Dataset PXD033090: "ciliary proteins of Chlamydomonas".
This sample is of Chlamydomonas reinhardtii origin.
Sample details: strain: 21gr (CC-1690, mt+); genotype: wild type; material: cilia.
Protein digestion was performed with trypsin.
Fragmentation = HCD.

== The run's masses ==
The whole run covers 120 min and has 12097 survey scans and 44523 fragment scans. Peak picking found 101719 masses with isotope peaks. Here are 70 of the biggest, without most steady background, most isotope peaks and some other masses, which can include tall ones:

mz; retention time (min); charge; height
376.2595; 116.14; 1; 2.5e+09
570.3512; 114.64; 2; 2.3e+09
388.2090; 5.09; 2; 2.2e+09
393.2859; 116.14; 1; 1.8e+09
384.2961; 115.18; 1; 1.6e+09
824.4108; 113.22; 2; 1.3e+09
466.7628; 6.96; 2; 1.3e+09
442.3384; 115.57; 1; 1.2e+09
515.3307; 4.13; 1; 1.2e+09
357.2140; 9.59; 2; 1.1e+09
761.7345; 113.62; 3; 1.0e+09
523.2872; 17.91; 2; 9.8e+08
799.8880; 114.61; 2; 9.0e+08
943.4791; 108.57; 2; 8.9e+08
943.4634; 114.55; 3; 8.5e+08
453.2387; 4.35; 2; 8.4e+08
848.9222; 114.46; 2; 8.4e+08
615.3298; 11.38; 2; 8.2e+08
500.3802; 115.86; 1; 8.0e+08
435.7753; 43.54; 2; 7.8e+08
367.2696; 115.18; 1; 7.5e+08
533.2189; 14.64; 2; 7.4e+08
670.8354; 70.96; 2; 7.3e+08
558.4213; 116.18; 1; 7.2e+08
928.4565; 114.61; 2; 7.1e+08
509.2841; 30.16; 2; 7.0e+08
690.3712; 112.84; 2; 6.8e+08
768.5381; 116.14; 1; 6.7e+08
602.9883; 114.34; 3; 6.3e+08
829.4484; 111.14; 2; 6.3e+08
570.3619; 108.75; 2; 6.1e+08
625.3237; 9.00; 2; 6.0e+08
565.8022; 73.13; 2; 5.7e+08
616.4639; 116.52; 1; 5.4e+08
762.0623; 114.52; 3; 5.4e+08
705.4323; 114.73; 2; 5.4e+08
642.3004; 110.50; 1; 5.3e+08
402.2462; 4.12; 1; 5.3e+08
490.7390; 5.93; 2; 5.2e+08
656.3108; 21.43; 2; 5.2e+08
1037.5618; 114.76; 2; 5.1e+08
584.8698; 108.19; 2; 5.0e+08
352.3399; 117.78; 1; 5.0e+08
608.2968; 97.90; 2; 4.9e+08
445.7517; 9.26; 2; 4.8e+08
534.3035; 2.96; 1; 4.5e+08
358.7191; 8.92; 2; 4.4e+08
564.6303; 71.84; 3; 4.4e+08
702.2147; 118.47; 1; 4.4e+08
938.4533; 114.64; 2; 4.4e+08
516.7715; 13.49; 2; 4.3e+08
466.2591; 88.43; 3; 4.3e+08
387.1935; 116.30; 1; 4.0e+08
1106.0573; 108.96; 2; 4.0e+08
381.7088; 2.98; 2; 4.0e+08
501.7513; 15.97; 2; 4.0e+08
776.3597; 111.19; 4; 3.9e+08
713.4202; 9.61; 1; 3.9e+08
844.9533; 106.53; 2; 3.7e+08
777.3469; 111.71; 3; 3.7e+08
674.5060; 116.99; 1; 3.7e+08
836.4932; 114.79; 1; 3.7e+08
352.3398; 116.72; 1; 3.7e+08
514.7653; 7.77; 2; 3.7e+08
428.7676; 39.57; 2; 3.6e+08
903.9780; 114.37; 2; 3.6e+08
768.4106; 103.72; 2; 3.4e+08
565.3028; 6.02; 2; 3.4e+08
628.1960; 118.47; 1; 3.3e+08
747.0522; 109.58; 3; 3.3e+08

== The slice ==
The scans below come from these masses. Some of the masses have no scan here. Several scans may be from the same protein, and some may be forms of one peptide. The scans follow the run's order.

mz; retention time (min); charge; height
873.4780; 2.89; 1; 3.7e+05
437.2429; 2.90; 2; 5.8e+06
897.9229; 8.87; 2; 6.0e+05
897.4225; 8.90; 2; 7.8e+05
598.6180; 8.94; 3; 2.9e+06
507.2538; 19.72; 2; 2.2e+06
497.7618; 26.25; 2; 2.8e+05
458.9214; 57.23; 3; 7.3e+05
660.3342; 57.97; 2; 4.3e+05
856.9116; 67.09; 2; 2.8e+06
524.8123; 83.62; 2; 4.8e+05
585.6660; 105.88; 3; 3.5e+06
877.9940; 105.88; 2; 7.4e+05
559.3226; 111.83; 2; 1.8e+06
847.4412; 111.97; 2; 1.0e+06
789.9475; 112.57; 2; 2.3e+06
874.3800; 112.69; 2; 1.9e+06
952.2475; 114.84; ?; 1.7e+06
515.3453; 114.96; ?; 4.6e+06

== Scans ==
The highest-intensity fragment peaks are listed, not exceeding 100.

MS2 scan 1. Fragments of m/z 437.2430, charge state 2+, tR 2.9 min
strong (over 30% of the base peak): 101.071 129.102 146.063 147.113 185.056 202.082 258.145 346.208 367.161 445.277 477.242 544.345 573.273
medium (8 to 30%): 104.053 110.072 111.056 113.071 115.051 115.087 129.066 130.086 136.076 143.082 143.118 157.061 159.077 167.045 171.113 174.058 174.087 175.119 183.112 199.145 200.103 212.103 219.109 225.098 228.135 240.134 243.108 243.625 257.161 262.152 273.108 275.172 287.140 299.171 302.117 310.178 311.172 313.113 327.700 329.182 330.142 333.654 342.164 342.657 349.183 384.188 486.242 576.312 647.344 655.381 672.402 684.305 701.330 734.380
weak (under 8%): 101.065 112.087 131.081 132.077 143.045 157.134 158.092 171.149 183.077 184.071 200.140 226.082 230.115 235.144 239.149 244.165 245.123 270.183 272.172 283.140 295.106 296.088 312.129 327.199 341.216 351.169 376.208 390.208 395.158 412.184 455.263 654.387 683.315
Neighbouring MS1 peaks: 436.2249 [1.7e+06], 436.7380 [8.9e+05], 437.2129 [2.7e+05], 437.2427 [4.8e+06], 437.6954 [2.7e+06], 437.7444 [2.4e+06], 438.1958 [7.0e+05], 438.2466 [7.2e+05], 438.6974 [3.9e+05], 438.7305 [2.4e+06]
Best hit: SNQVVAQK
Confidence: 99%
Other possibilities: n/a
From: cGMP-dependent protein kinase (CL-PK2, Q9FXQ0)
Peak identities: imm. Q at 101.071 | y4 at 445.277 | y3 at 346.208 | b2 at 202.082 | y1 at 147.113 | y1-18 at 129.102 | b2-17 at 185.056 | y5 at 544.345 | y2-17 at 258.145 | b3 at 330.142 | y1-17 at 130.086 | y2 at 275.172 | b3-17 at 313.113 | y6 at 672.402 | y6-17 at 655.381 | y2-18 at 257.161 | int(VAQ) at 299.171 | a2 at 174.087 | y3-17 at 329.182 | b2-18 at 184.071 | b4-17 at 412.184 | b3-18 at 312.129 | int(VVA) at 270.183

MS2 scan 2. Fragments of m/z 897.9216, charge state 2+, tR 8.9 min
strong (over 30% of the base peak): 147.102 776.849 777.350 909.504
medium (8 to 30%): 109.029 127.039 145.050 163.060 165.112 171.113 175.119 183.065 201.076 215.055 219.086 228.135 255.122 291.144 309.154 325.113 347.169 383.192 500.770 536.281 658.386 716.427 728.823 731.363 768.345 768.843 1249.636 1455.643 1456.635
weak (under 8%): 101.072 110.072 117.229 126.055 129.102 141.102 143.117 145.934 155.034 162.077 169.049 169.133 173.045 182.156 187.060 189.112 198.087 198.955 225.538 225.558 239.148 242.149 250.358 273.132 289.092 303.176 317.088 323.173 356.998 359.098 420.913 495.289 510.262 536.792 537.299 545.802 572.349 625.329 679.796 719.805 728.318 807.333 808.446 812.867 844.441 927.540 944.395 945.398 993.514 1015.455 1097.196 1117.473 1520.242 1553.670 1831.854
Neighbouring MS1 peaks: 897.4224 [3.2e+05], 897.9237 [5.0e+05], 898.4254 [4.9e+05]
Best hit: VAAPPGANTAHTNC(cam)EGAR as its M+1 isotope
Confidence: 90%
Other possibilities: VAAPPGAN(deam)TAHTNC(cam)EGAR, probability 5%
Deamidation and a 13C precursor both add about 1 Da.
From: Uncharacterized protein (CHLRE_16g665850v5, A0A2K3CTU9)
Peak identities (top candidate): y15^2+i at 777.350 | y15^2 at 776.849 | y14^2+i at 728.823 | y14+i at 1456.635 | b2 at 171.113 | y14 at 1455.643 | y15-17^2+i at 768.843 | y1 at 175.119 | y15-17^2 at 768.345 | y14^2 at 728.318 | y8+i at 945.398 | b3 at 242.149 | y7 at 807.333 | y3 at 303.176 | a2 at 143.117 | y14-17^2 at 719.805 | y8 at 944.395 | y13^2 at 679.796 | y9 at 1015.455 | imm. H at 110.072

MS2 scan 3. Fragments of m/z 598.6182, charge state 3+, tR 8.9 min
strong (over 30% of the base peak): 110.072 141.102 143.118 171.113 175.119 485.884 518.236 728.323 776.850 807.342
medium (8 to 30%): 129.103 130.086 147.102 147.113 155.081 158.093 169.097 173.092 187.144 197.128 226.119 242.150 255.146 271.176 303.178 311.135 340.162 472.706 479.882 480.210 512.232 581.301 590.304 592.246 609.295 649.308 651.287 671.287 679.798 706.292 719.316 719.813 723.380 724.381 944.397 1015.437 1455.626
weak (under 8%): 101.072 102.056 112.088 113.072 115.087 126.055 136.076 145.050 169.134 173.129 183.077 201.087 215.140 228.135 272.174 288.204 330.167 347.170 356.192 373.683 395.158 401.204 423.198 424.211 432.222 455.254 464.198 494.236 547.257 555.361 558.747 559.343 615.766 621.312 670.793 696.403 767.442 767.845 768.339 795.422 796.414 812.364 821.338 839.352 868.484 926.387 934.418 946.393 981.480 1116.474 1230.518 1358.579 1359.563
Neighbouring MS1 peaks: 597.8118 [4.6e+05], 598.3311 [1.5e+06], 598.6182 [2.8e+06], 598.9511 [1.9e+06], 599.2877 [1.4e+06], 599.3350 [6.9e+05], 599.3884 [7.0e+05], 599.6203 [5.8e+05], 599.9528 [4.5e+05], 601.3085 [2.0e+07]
Best hit: VAAPPGANTAHTNC(cam)EGAR
Confidence: 99%
Other possibilities: n/a
From: Uncharacterized protein (CHLRE_16g665850v5, A0A2K3CTU9)
Peak identities: b2 at 171.113 | y14^2 at 728.323 | y15^2 at 776.850 | y15^3 at 518.236 | y1 at 175.119 | a2 at 143.118 | imm. H at 110.072 | int(AP-28) at 141.102 | y7 at 807.342 | y8 at 944.397 | y14-17^2 at 719.813 | y13^2 at 679.798 | y14-18^2 at 719.316 | int(AP) at 169.097 | y6 at 706.292 | b3 at 242.150 | y3 at 303.178 | int(PG) at 155.081 | int(PGAN) at 340.162 | int(PGA) at 226.119 | int(TA) at 173.092 | y14 at 1455.626 | y9 at 1015.437 | y5 at 592.246 | y1-17 at 158.093 | y8^2 at 472.706 | y12^2 at 651.287 | y13-17^2 at 671.287 | y13 at 1358.579 | y15-17^2 at 768.339 | y10 at 1116.474 | imm. E at 102.056 | y11^2 at 615.766 | y4 at 432.222 | imm. R-17 at 112.088 | y13-18^2 at 670.793 | y15-18^2 at 767.845 | y11 at 1230.518 | y8-17^2 at 464.198 | y8-18 at 926.387 | y16^2 at 812.364 | y10^2 at 558.747

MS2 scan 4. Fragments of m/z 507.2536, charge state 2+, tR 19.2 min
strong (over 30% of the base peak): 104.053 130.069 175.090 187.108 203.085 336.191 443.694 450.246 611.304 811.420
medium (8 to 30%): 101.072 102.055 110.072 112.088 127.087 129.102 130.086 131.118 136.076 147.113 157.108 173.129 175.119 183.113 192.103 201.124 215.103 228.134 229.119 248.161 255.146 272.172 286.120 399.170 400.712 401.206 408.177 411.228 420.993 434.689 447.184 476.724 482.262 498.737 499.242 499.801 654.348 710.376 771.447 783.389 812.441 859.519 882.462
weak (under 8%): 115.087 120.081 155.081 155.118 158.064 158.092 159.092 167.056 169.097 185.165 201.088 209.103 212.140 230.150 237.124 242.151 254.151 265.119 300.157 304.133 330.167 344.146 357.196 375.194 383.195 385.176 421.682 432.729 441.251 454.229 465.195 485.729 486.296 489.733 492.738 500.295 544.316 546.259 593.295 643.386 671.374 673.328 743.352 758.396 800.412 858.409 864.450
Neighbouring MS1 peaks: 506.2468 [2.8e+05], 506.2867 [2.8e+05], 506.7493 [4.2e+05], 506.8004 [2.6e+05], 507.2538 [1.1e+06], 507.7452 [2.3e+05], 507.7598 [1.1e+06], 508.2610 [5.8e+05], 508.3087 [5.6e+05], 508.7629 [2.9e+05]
Best hit: MATVEAYTK
Confidence: 99%
Other possibilities: n/a
From: cGMP-dependent protein kinase (CL-PK2, Q9FXQ0)
Peak identities: a2 at 175.090 | imm. M at 104.053 | b2 at 203.085 | y7 at 811.420 | y5 at 611.304 | y2 at 248.161 | y1-18 at 129.102 | imm. Y at 136.076 | y1 at 147.113 | y8 at 882.462 | y4 at 482.262 | y6 at 710.376 | y3 at 411.228 | parent-17^2 at 498.737 | int(ATVE) at 401.206 | y1-17 at 130.086 | b3-18 at 286.120 | imm. E at 102.055 | y2-18 at 230.150 | y8-18 at 864.450 | b3 at 304.133 | int(VEA) at 300.157 | y5-18 at 593.295 | int(TVE) at 330.167 | y8-18^2 at 432.729 | int(EAYT) at 465.195

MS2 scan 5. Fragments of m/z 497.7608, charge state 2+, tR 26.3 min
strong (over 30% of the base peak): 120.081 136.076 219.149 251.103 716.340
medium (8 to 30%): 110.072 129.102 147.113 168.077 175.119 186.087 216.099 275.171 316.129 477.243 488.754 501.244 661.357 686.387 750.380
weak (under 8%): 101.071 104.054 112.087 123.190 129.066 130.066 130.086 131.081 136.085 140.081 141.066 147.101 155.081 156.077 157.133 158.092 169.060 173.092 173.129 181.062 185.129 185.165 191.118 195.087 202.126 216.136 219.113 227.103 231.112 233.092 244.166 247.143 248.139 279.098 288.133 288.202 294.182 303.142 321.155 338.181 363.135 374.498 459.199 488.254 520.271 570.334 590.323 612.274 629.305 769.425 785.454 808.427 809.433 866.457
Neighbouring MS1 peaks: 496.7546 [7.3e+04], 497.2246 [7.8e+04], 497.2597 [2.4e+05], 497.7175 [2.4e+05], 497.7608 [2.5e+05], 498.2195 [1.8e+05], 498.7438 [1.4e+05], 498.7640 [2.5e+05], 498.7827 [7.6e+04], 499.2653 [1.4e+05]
Best hit: QGFALNTSR as its M+1 isotope
Confidence: 99%
Other possibilities: n/a
From: Uncharacterized protein (CHLRE_11g468900v5, A0A2K3D867)
Peak identities: imm. F at 120.081 | y1 at 175.119 | b2-18 at 168.077 | y4 at 477.243 | parent-17^2 at 488.754 | b2 at 186.087 | b3-17 at 316.129 | y6 at 661.357 | a2 at 158.092 | y5 at 590.323 | y7+i at 809.433 | a1 at 101.071 | parent-18^2 at 488.254 | imm. R-17 at 112.087 | y7 at 808.427 | b2-17 at 169.060

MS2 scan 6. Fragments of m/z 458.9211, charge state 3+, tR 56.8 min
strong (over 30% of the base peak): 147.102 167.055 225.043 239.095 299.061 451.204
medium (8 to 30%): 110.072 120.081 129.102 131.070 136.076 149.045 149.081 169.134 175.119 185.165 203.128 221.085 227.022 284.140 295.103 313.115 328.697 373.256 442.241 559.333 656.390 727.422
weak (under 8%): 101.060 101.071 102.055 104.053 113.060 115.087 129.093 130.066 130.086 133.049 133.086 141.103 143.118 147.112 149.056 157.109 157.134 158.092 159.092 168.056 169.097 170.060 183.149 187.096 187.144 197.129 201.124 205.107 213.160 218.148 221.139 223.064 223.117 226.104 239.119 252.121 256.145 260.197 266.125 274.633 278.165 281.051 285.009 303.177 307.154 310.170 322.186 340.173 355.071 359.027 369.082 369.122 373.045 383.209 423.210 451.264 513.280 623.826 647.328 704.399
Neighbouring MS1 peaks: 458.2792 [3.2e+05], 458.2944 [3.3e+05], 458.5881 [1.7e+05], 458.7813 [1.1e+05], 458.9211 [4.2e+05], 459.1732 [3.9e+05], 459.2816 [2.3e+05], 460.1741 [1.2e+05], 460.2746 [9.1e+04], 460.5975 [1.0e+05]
Best hit: HQGQPVAPWVVR as its M+1 isotope
Confidence: 99%
Other possibilities: n/a
From: Uncharacterized protein (CHLRE_16g665850v5, A0A2K3CTU9)
Peak identities: b4 at 451.204 | y5 at 656.390 | y1 at 175.119 | imm. H at 110.072 | y6 at 727.422 | y4 at 559.333 | y5^2 at 328.697 | y3 at 373.256 | b5^2 at 274.633 | b2 at 266.125 | imm. W at 159.092 | y1-17 at 158.092 | a4 at 423.210 | int(PWV) at 383.209 | b6 at 647.328 | b4^2 at 226.104 | y1-18 at 157.109 | imm. Q at 101.071

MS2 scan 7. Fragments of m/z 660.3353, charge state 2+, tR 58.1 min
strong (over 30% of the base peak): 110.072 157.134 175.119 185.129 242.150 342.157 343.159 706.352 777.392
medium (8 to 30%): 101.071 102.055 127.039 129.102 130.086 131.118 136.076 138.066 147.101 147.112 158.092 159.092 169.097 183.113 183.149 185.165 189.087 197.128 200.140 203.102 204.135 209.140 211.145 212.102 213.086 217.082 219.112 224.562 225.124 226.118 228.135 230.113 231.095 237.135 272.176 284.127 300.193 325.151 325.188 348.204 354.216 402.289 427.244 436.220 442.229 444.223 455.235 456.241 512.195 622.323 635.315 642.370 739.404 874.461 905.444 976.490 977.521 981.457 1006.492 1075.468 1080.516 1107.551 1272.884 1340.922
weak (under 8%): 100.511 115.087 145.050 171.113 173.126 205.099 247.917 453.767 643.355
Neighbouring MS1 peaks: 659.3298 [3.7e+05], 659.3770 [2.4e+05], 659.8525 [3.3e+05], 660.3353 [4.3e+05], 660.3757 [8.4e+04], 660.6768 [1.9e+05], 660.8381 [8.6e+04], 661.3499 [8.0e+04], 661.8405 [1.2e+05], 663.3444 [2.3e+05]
Best hit: LAETQAASMIER
Confidence: 99%
Other possibilities: n/a
From: Uncharacterized protein (CHLRE_10g432450v5, A0A2K3D9Y6)
Peak identities: y1 at 175.119 | b2 at 185.129 | y7 at 777.392 | a2 at 157.134 | y6 at 706.352 | y5 at 635.315 | y9 at 1006.492 | y8 at 905.444 | y1-17 at 158.092 | imm. Q at 101.071 | imm. E at 102.055 | y8-18^2 at 444.223

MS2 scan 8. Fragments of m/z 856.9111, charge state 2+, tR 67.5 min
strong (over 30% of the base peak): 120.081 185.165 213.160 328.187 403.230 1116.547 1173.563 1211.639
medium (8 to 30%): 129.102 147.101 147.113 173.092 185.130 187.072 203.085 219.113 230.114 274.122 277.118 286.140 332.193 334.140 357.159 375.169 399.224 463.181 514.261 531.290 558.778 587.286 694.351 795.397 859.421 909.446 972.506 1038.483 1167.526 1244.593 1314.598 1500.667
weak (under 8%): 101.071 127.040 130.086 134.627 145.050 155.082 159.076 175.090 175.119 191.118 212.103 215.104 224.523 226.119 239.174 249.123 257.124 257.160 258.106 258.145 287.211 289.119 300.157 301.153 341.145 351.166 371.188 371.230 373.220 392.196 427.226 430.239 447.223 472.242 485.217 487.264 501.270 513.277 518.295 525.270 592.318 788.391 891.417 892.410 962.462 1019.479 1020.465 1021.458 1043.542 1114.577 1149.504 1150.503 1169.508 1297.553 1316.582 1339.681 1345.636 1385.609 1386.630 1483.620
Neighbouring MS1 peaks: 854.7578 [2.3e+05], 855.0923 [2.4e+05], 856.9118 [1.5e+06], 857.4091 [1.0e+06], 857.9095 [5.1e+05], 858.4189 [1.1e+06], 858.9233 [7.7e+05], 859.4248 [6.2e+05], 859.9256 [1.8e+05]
Best hit: LVDAFEENTYQAGQK
Confidence: 99%
Other possibilities: n/a
From: cGMP-dependent protein kinase (CL-PK2, Q9FXQ0)
Peak identities: a2 at 185.165 | b3 at 328.187 | b2 at 213.160 | y4 at 403.230 | imm. F at 120.081 | y10 at 1167.526 | y9 at 1038.483 | y3 at 332.193 | int(DAF) at 334.140 | y8 at 909.446 | y11 at 1314.598 | y6 at 694.351 | y5 at 531.290 | b4 at 399.224 | y7 at 795.397 | y13 at 1500.667 | int(FE) at 277.118 | int(VDA) at 286.140 | y1 at 147.113 | y5-17 at 514.261 | int(DA) at 187.072 | y1-18 at 129.102 | int(DAFE) at 463.181 | int(AF) at 219.113 | y9-17 at 1021.458 | y10-17 at 1150.503 | a4 at 371.230 | y10-18 at 1149.504 | b9 at 1019.479 | y2-17 at 258.145 | y8-17 at 892.410 | y13-17 at 1483.620 | y1-17 at 130.086 | int(DA-28) at 159.076 | imm. Q at 101.071 | int(VD) at 215.104 | int(AF-28) at 191.118 | int(QAG) at 257.124 | y2-18 at 257.160 | y9-18 at 1020.465 | int(FE-28) at 249.123

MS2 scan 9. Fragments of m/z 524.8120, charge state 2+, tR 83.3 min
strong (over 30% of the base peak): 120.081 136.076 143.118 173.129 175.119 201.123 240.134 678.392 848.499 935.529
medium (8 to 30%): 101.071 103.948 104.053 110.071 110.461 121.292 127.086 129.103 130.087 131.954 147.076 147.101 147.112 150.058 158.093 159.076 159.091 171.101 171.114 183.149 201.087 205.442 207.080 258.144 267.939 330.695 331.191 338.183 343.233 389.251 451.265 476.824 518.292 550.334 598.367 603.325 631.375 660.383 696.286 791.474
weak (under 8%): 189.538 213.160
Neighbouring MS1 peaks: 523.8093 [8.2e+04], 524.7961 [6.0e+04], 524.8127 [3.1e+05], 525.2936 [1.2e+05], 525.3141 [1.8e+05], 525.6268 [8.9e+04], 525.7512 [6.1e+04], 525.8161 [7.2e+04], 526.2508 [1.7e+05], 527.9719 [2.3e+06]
Best hit: ISGIQVLYR
Confidence: 99%
Other possibilities: n/a
From: Uncharacterized protein (CHLRE_11g468900v5, A0A2K3D867)
Peak identities: y8 at 935.529 | y1 at 175.119 | y7 at 848.499 | y5 at 678.392 | a2 at 173.129 | imm. Y at 136.076 | b3-18 at 240.134 | b2 at 201.123 | int(GI-28) at 143.118 | y4 at 550.334 | b3 at 258.144 | y3 at 451.265 | y6 at 791.474 | y2 at 338.183 | int(GI) at 171.114 | imm. Q at 101.071 | y1-17 at 158.093 | int(VL) at 213.160

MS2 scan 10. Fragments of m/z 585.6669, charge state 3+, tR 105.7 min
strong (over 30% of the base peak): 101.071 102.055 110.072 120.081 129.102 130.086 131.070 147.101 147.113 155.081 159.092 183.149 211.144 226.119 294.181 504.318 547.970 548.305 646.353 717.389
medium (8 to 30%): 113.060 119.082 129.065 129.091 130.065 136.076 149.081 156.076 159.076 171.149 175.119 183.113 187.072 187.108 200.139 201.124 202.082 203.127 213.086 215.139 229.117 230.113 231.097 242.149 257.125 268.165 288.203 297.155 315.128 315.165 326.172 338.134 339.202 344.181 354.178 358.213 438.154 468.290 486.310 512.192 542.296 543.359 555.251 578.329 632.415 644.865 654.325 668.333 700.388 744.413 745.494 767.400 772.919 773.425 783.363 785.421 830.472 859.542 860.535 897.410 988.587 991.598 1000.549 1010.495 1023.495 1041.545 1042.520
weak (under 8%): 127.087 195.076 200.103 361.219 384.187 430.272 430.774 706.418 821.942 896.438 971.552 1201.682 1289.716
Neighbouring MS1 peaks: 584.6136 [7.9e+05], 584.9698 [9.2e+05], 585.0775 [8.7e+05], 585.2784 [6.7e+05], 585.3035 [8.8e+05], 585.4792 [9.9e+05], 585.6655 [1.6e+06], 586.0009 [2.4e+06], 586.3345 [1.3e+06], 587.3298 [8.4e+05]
Best hit: LPGAQSGGVENLKPLFK
Confidence: 99%
Other possibilities: n/a
From: Uncharacterized protein (CHLRE_16g665850v5, A0A2K3CTU9)
Peak identities: y4 at 504.318 | y1-18 at 129.102 | y16^3+i at 548.305 | y16^3 at 547.970 | y1 at 147.113 | a2 at 183.149 | y2 at 294.181 | imm. Q at 101.071 | b2 at 211.144 | y1-17 at 130.086 | int(PGA) at 226.119 | imm. F at 120.081 | imm. E at 102.055 | y5 at 632.415 | int(PGAQ) at 354.178 | int(SGG) at 202.082 | y7 at 859.542 | int(PLF) at 358.213 | y15^2+i at 773.425 | b11 at 1010.495 | b8 at 668.333 | y4-18 at 486.310 | y13-17^2 at 700.388 | y14^2 at 744.413 | y12^2 at 644.865 | y8 at 988.587 | b3 at 268.165 | y15^2 at 772.919 | b9 at 767.400 | int(GAQ) at 257.125 | y6 at 745.494 | b4 at 339.202 | y8-17 at 971.552 | y7^2+i at 430.774 | b10 at 896.438 | y7^2 at 430.272 | y11 at 1201.682

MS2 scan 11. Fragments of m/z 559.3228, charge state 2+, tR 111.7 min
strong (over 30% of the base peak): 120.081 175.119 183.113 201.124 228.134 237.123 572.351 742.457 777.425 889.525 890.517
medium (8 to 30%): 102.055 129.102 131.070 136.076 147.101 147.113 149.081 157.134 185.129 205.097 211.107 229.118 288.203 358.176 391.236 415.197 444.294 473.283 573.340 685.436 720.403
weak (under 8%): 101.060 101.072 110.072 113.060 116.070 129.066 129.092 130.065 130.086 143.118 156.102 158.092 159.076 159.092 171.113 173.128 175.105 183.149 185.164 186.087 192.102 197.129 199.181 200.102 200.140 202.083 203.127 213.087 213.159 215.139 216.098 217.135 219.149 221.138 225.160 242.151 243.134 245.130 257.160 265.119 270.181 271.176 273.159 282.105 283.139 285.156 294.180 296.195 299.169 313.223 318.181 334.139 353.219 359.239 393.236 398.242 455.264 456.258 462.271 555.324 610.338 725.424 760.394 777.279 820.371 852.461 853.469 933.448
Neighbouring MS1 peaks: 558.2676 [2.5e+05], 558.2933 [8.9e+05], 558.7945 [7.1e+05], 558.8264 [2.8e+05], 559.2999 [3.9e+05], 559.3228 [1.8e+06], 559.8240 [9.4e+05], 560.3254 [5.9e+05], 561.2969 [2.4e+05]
Best hit: AGVLGFEGVLR
Confidence: 99%
Other possibilities: n/a
From: Uncharacterized protein (CHLRE_11g468900v5, A0A2K3D867)
Peak identities: imm. F at 120.081 | y7 at 777.425 | b3 at 228.134 | y8 at 890.517 | y1 at 175.119 | y5 at 573.340 | y4 at 444.294 | y6 at 720.403 | imm. E at 102.055 | y2 at 288.203 | y2-17 at 271.176 | y1-17 at 158.092 | a2 at 101.072 | int(LGF) at 318.181 | b2 at 129.066 | a3 at 200.140 | int(GVL) at 270.181 | y5-18 at 555.324 | b5 at 398.242 | int(GFE) at 334.139 | y7-17 at 760.394
Apparently also in the isolation window: EVFGLVNALR (2+, m/z 559.32): b2 at 229.118 | y3 at 359.239 | y4 at 473.283 | y5 at 572.351 | y6 at 685.436 | y7 at 742.457 | y8 at 889.525

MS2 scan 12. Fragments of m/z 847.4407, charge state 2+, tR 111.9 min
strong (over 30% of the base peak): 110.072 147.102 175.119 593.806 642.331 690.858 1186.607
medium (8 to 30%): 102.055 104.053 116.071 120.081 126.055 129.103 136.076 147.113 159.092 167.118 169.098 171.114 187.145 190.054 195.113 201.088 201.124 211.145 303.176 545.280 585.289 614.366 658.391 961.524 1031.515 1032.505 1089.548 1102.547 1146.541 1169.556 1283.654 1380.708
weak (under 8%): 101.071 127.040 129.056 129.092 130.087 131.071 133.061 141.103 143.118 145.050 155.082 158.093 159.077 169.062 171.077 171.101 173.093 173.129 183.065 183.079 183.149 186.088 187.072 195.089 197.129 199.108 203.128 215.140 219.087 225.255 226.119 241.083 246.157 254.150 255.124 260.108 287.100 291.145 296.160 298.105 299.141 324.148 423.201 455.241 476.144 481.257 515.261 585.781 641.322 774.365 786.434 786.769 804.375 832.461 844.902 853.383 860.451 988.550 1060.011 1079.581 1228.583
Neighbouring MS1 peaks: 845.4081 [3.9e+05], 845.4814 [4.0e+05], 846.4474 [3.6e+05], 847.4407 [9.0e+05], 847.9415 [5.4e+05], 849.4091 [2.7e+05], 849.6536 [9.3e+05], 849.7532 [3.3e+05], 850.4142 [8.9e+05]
Best hit: EALPPPPC(cam)AFPAISAR
Confidence: 99%
Other possibilities: n/a
From: Uncharacterized protein (CHLRE_11g468900v5, A0A2K3D867)
Peak identities: y11^2 at 593.806 | y13^2 at 690.858 | y12^2 at 642.331 | y1 at 175.119 | y11 at 1186.607 | y12 at 1283.654 | int(PP) at 195.113 | imm. F at 120.081 | y10^2 at 545.280 | b2 at 201.088 | a1 at 102.055 | y10 at 1089.548 | int(PP-28) at 167.118 | y6 at 614.366 | y13 at 1380.708 | y11-17^2 at 585.289 | int(PA) at 169.098 | int(IS) at 201.124 | int(LP) at 211.145 | int(SA) at 159.077 | y8 at 832.461 | a2 at 173.093 | b3-18 at 296.160 | int(LP-28) at 183.149 | b2-18 at 183.079 | int(IS-28) at 173.129 | y1-17 at 158.093 | y2 at 246.157 | int(PA-28) at 141.103

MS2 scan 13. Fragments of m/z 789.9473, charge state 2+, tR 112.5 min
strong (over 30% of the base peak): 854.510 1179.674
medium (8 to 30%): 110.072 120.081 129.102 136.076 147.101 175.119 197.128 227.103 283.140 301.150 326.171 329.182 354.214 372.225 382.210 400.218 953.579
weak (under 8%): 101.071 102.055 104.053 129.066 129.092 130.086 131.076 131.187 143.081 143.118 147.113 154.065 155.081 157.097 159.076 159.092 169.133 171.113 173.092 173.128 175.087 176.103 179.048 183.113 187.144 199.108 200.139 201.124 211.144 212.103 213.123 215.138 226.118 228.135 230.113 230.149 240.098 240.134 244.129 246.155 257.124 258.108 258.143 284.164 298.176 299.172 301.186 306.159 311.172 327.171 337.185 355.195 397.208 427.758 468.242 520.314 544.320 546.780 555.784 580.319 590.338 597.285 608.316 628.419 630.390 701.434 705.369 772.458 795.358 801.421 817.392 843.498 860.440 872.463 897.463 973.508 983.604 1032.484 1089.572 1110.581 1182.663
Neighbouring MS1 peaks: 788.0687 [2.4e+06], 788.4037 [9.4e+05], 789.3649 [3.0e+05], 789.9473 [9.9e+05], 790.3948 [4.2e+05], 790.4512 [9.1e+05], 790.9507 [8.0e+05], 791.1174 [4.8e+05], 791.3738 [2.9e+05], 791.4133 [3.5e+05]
Best hit: AATGVPEVPEAVVALR
Confidence: 99%
Other possibilities: n/a
From: Uncharacterized protein (CHLRE_11g468900v5, A0A2K3D867)
Peak identities: y11 at 1179.674 | y8 at 854.510 | b4-18 at 283.140 | a5 at 372.225 | b4 at 301.150 | int(VPE) at 326.171 | y1 at 175.119 | b5 at 400.218 | b5-18 at 382.210 | int(ATGV) at 329.182 | y9 at 953.579 | b3 at 244.129 | int(TGVP) at 355.195 | int(TGV) at 258.143 | b2 at 143.081 | int(ATG-18) at 212.103 | int(ATG) at 230.113 | int(TGV-18) at 240.134 | y6 at 628.419 | b3-18 at 226.118 | imm. E at 102.055 | y11^2 at 590.338 | y8^2 at 427.758 | int(VPEA) at 397.208

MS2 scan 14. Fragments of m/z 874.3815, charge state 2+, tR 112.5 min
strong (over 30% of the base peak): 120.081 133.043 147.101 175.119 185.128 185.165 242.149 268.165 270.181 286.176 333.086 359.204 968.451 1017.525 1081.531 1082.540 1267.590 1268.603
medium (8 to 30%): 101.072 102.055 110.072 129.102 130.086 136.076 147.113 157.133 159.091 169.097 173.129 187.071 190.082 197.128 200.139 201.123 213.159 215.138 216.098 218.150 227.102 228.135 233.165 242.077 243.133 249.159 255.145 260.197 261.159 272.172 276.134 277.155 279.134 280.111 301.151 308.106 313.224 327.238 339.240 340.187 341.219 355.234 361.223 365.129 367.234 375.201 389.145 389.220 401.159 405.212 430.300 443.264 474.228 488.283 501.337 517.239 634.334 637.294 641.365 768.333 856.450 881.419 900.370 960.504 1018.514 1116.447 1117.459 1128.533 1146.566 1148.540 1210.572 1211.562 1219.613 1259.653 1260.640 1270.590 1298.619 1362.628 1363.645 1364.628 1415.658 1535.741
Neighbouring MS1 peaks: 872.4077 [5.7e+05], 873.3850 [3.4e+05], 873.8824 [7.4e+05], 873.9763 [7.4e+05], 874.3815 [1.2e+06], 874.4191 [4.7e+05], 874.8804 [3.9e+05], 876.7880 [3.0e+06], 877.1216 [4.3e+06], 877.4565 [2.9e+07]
Best hit: GDC(cam)FGEISLMYDSPR as its M+1 isotope
Confidence: 99%
Other possibilities: n/a
From: cGMP-dependent protein kinase (CL-PK2, Q9FXQ0)
Peak identities: imm. F at 120.081 | y8 at 968.451 | y3 at 359.204 | imm. C(cam) at 133.043 | y11+i at 1268.603 | b3 at 333.086 | y9+i at 1082.540 | y11 at 1267.590 | y1 at 175.119 | y9 at 1081.531 | y6 at 768.333 | y2 at 272.172 | imm. Y at 136.076 | y5 at 637.294 | y7 at 881.419 | y2-17 at 255.145 | y4 at 474.228 | int(C(cam)FG) at 365.129 | y10 at 1210.572 | imm. E at 102.055

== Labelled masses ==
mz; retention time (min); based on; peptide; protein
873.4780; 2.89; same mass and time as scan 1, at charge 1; SNQVVAQK; CL-PK2
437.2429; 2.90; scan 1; SNQVVAQK; CL-PK2
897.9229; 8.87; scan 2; VAAPPGANTAHTNC(cam)EGAR as its M+1 isotope; Uncharacterized protein (A0A2K3CTU9)
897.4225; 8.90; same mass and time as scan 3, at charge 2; VAAPPGANTAHTNC(cam)EGAR; Uncharacterized protein (A0A2K3CTU9)
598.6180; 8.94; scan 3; VAAPPGANTAHTNC(cam)EGAR; Uncharacterized protein (A0A2K3CTU9)
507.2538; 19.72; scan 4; MATVEAYTK; CL-PK2
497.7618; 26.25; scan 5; QGFALNTSR as its M+1 isotope; Uncharacterized protein (A0A2K3D867)
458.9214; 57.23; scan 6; HQGQPVAPWVVR as its M+1 isotope; Uncharacterized protein (A0A2K3CTU9)
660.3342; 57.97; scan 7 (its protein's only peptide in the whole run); LAETQAASMIER; Uncharacterized protein (A0A2K3D9Y6) (rests on one peptide)
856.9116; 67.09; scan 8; LVDAFEENTYQAGQK; CL-PK2
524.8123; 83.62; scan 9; ISGIQVLYR; Uncharacterized protein (A0A2K3D867)
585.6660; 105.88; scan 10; LPGAQSGGVENLKPLFK; Uncharacterized protein (A0A2K3CTU9)
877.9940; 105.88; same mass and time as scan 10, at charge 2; LPGAQSGGVENLKPLFK; Uncharacterized protein (A0A2K3CTU9)
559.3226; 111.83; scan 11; AGVLGFEGVLR; Uncharacterized protein (A0A2K3D867)
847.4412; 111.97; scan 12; EALPPPPC(cam)AFPAISAR; Uncharacterized protein (A0A2K3D867)
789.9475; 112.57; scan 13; AATGVPEVPEAVVALR; Uncharacterized protein (A0A2K3D867)
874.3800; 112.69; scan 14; GDC(cam)FGEISLMYDSPR as its M+1 isotope; CL-PK2
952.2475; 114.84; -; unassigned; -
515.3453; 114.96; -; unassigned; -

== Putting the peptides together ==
- Scans 1, 4, 8 and 14: 4 peptides of cGMP-dependent protein kinase (CL-PK2, Q9FXQ0). These scans cover residues 124-138, 194-208, 261-269 and 296-303 of its 718 residues.
- Scans 2, 3, 6 and 10: 3 peptides of Uncharacterized protein (CHLRE_16g665850v5, A0A2K3CTU9). These scans cover residues 145-162, 181-192 and 268-284 of its 424 residues.
- Scans 5, 9, 11, 12 and 13: 5 peptides of Uncharacterized protein (CHLRE_11g468900v5, A0A2K3D867). These scans cover residues 81-91, 289-313, 502-517 and 525-533 of its 654 residues.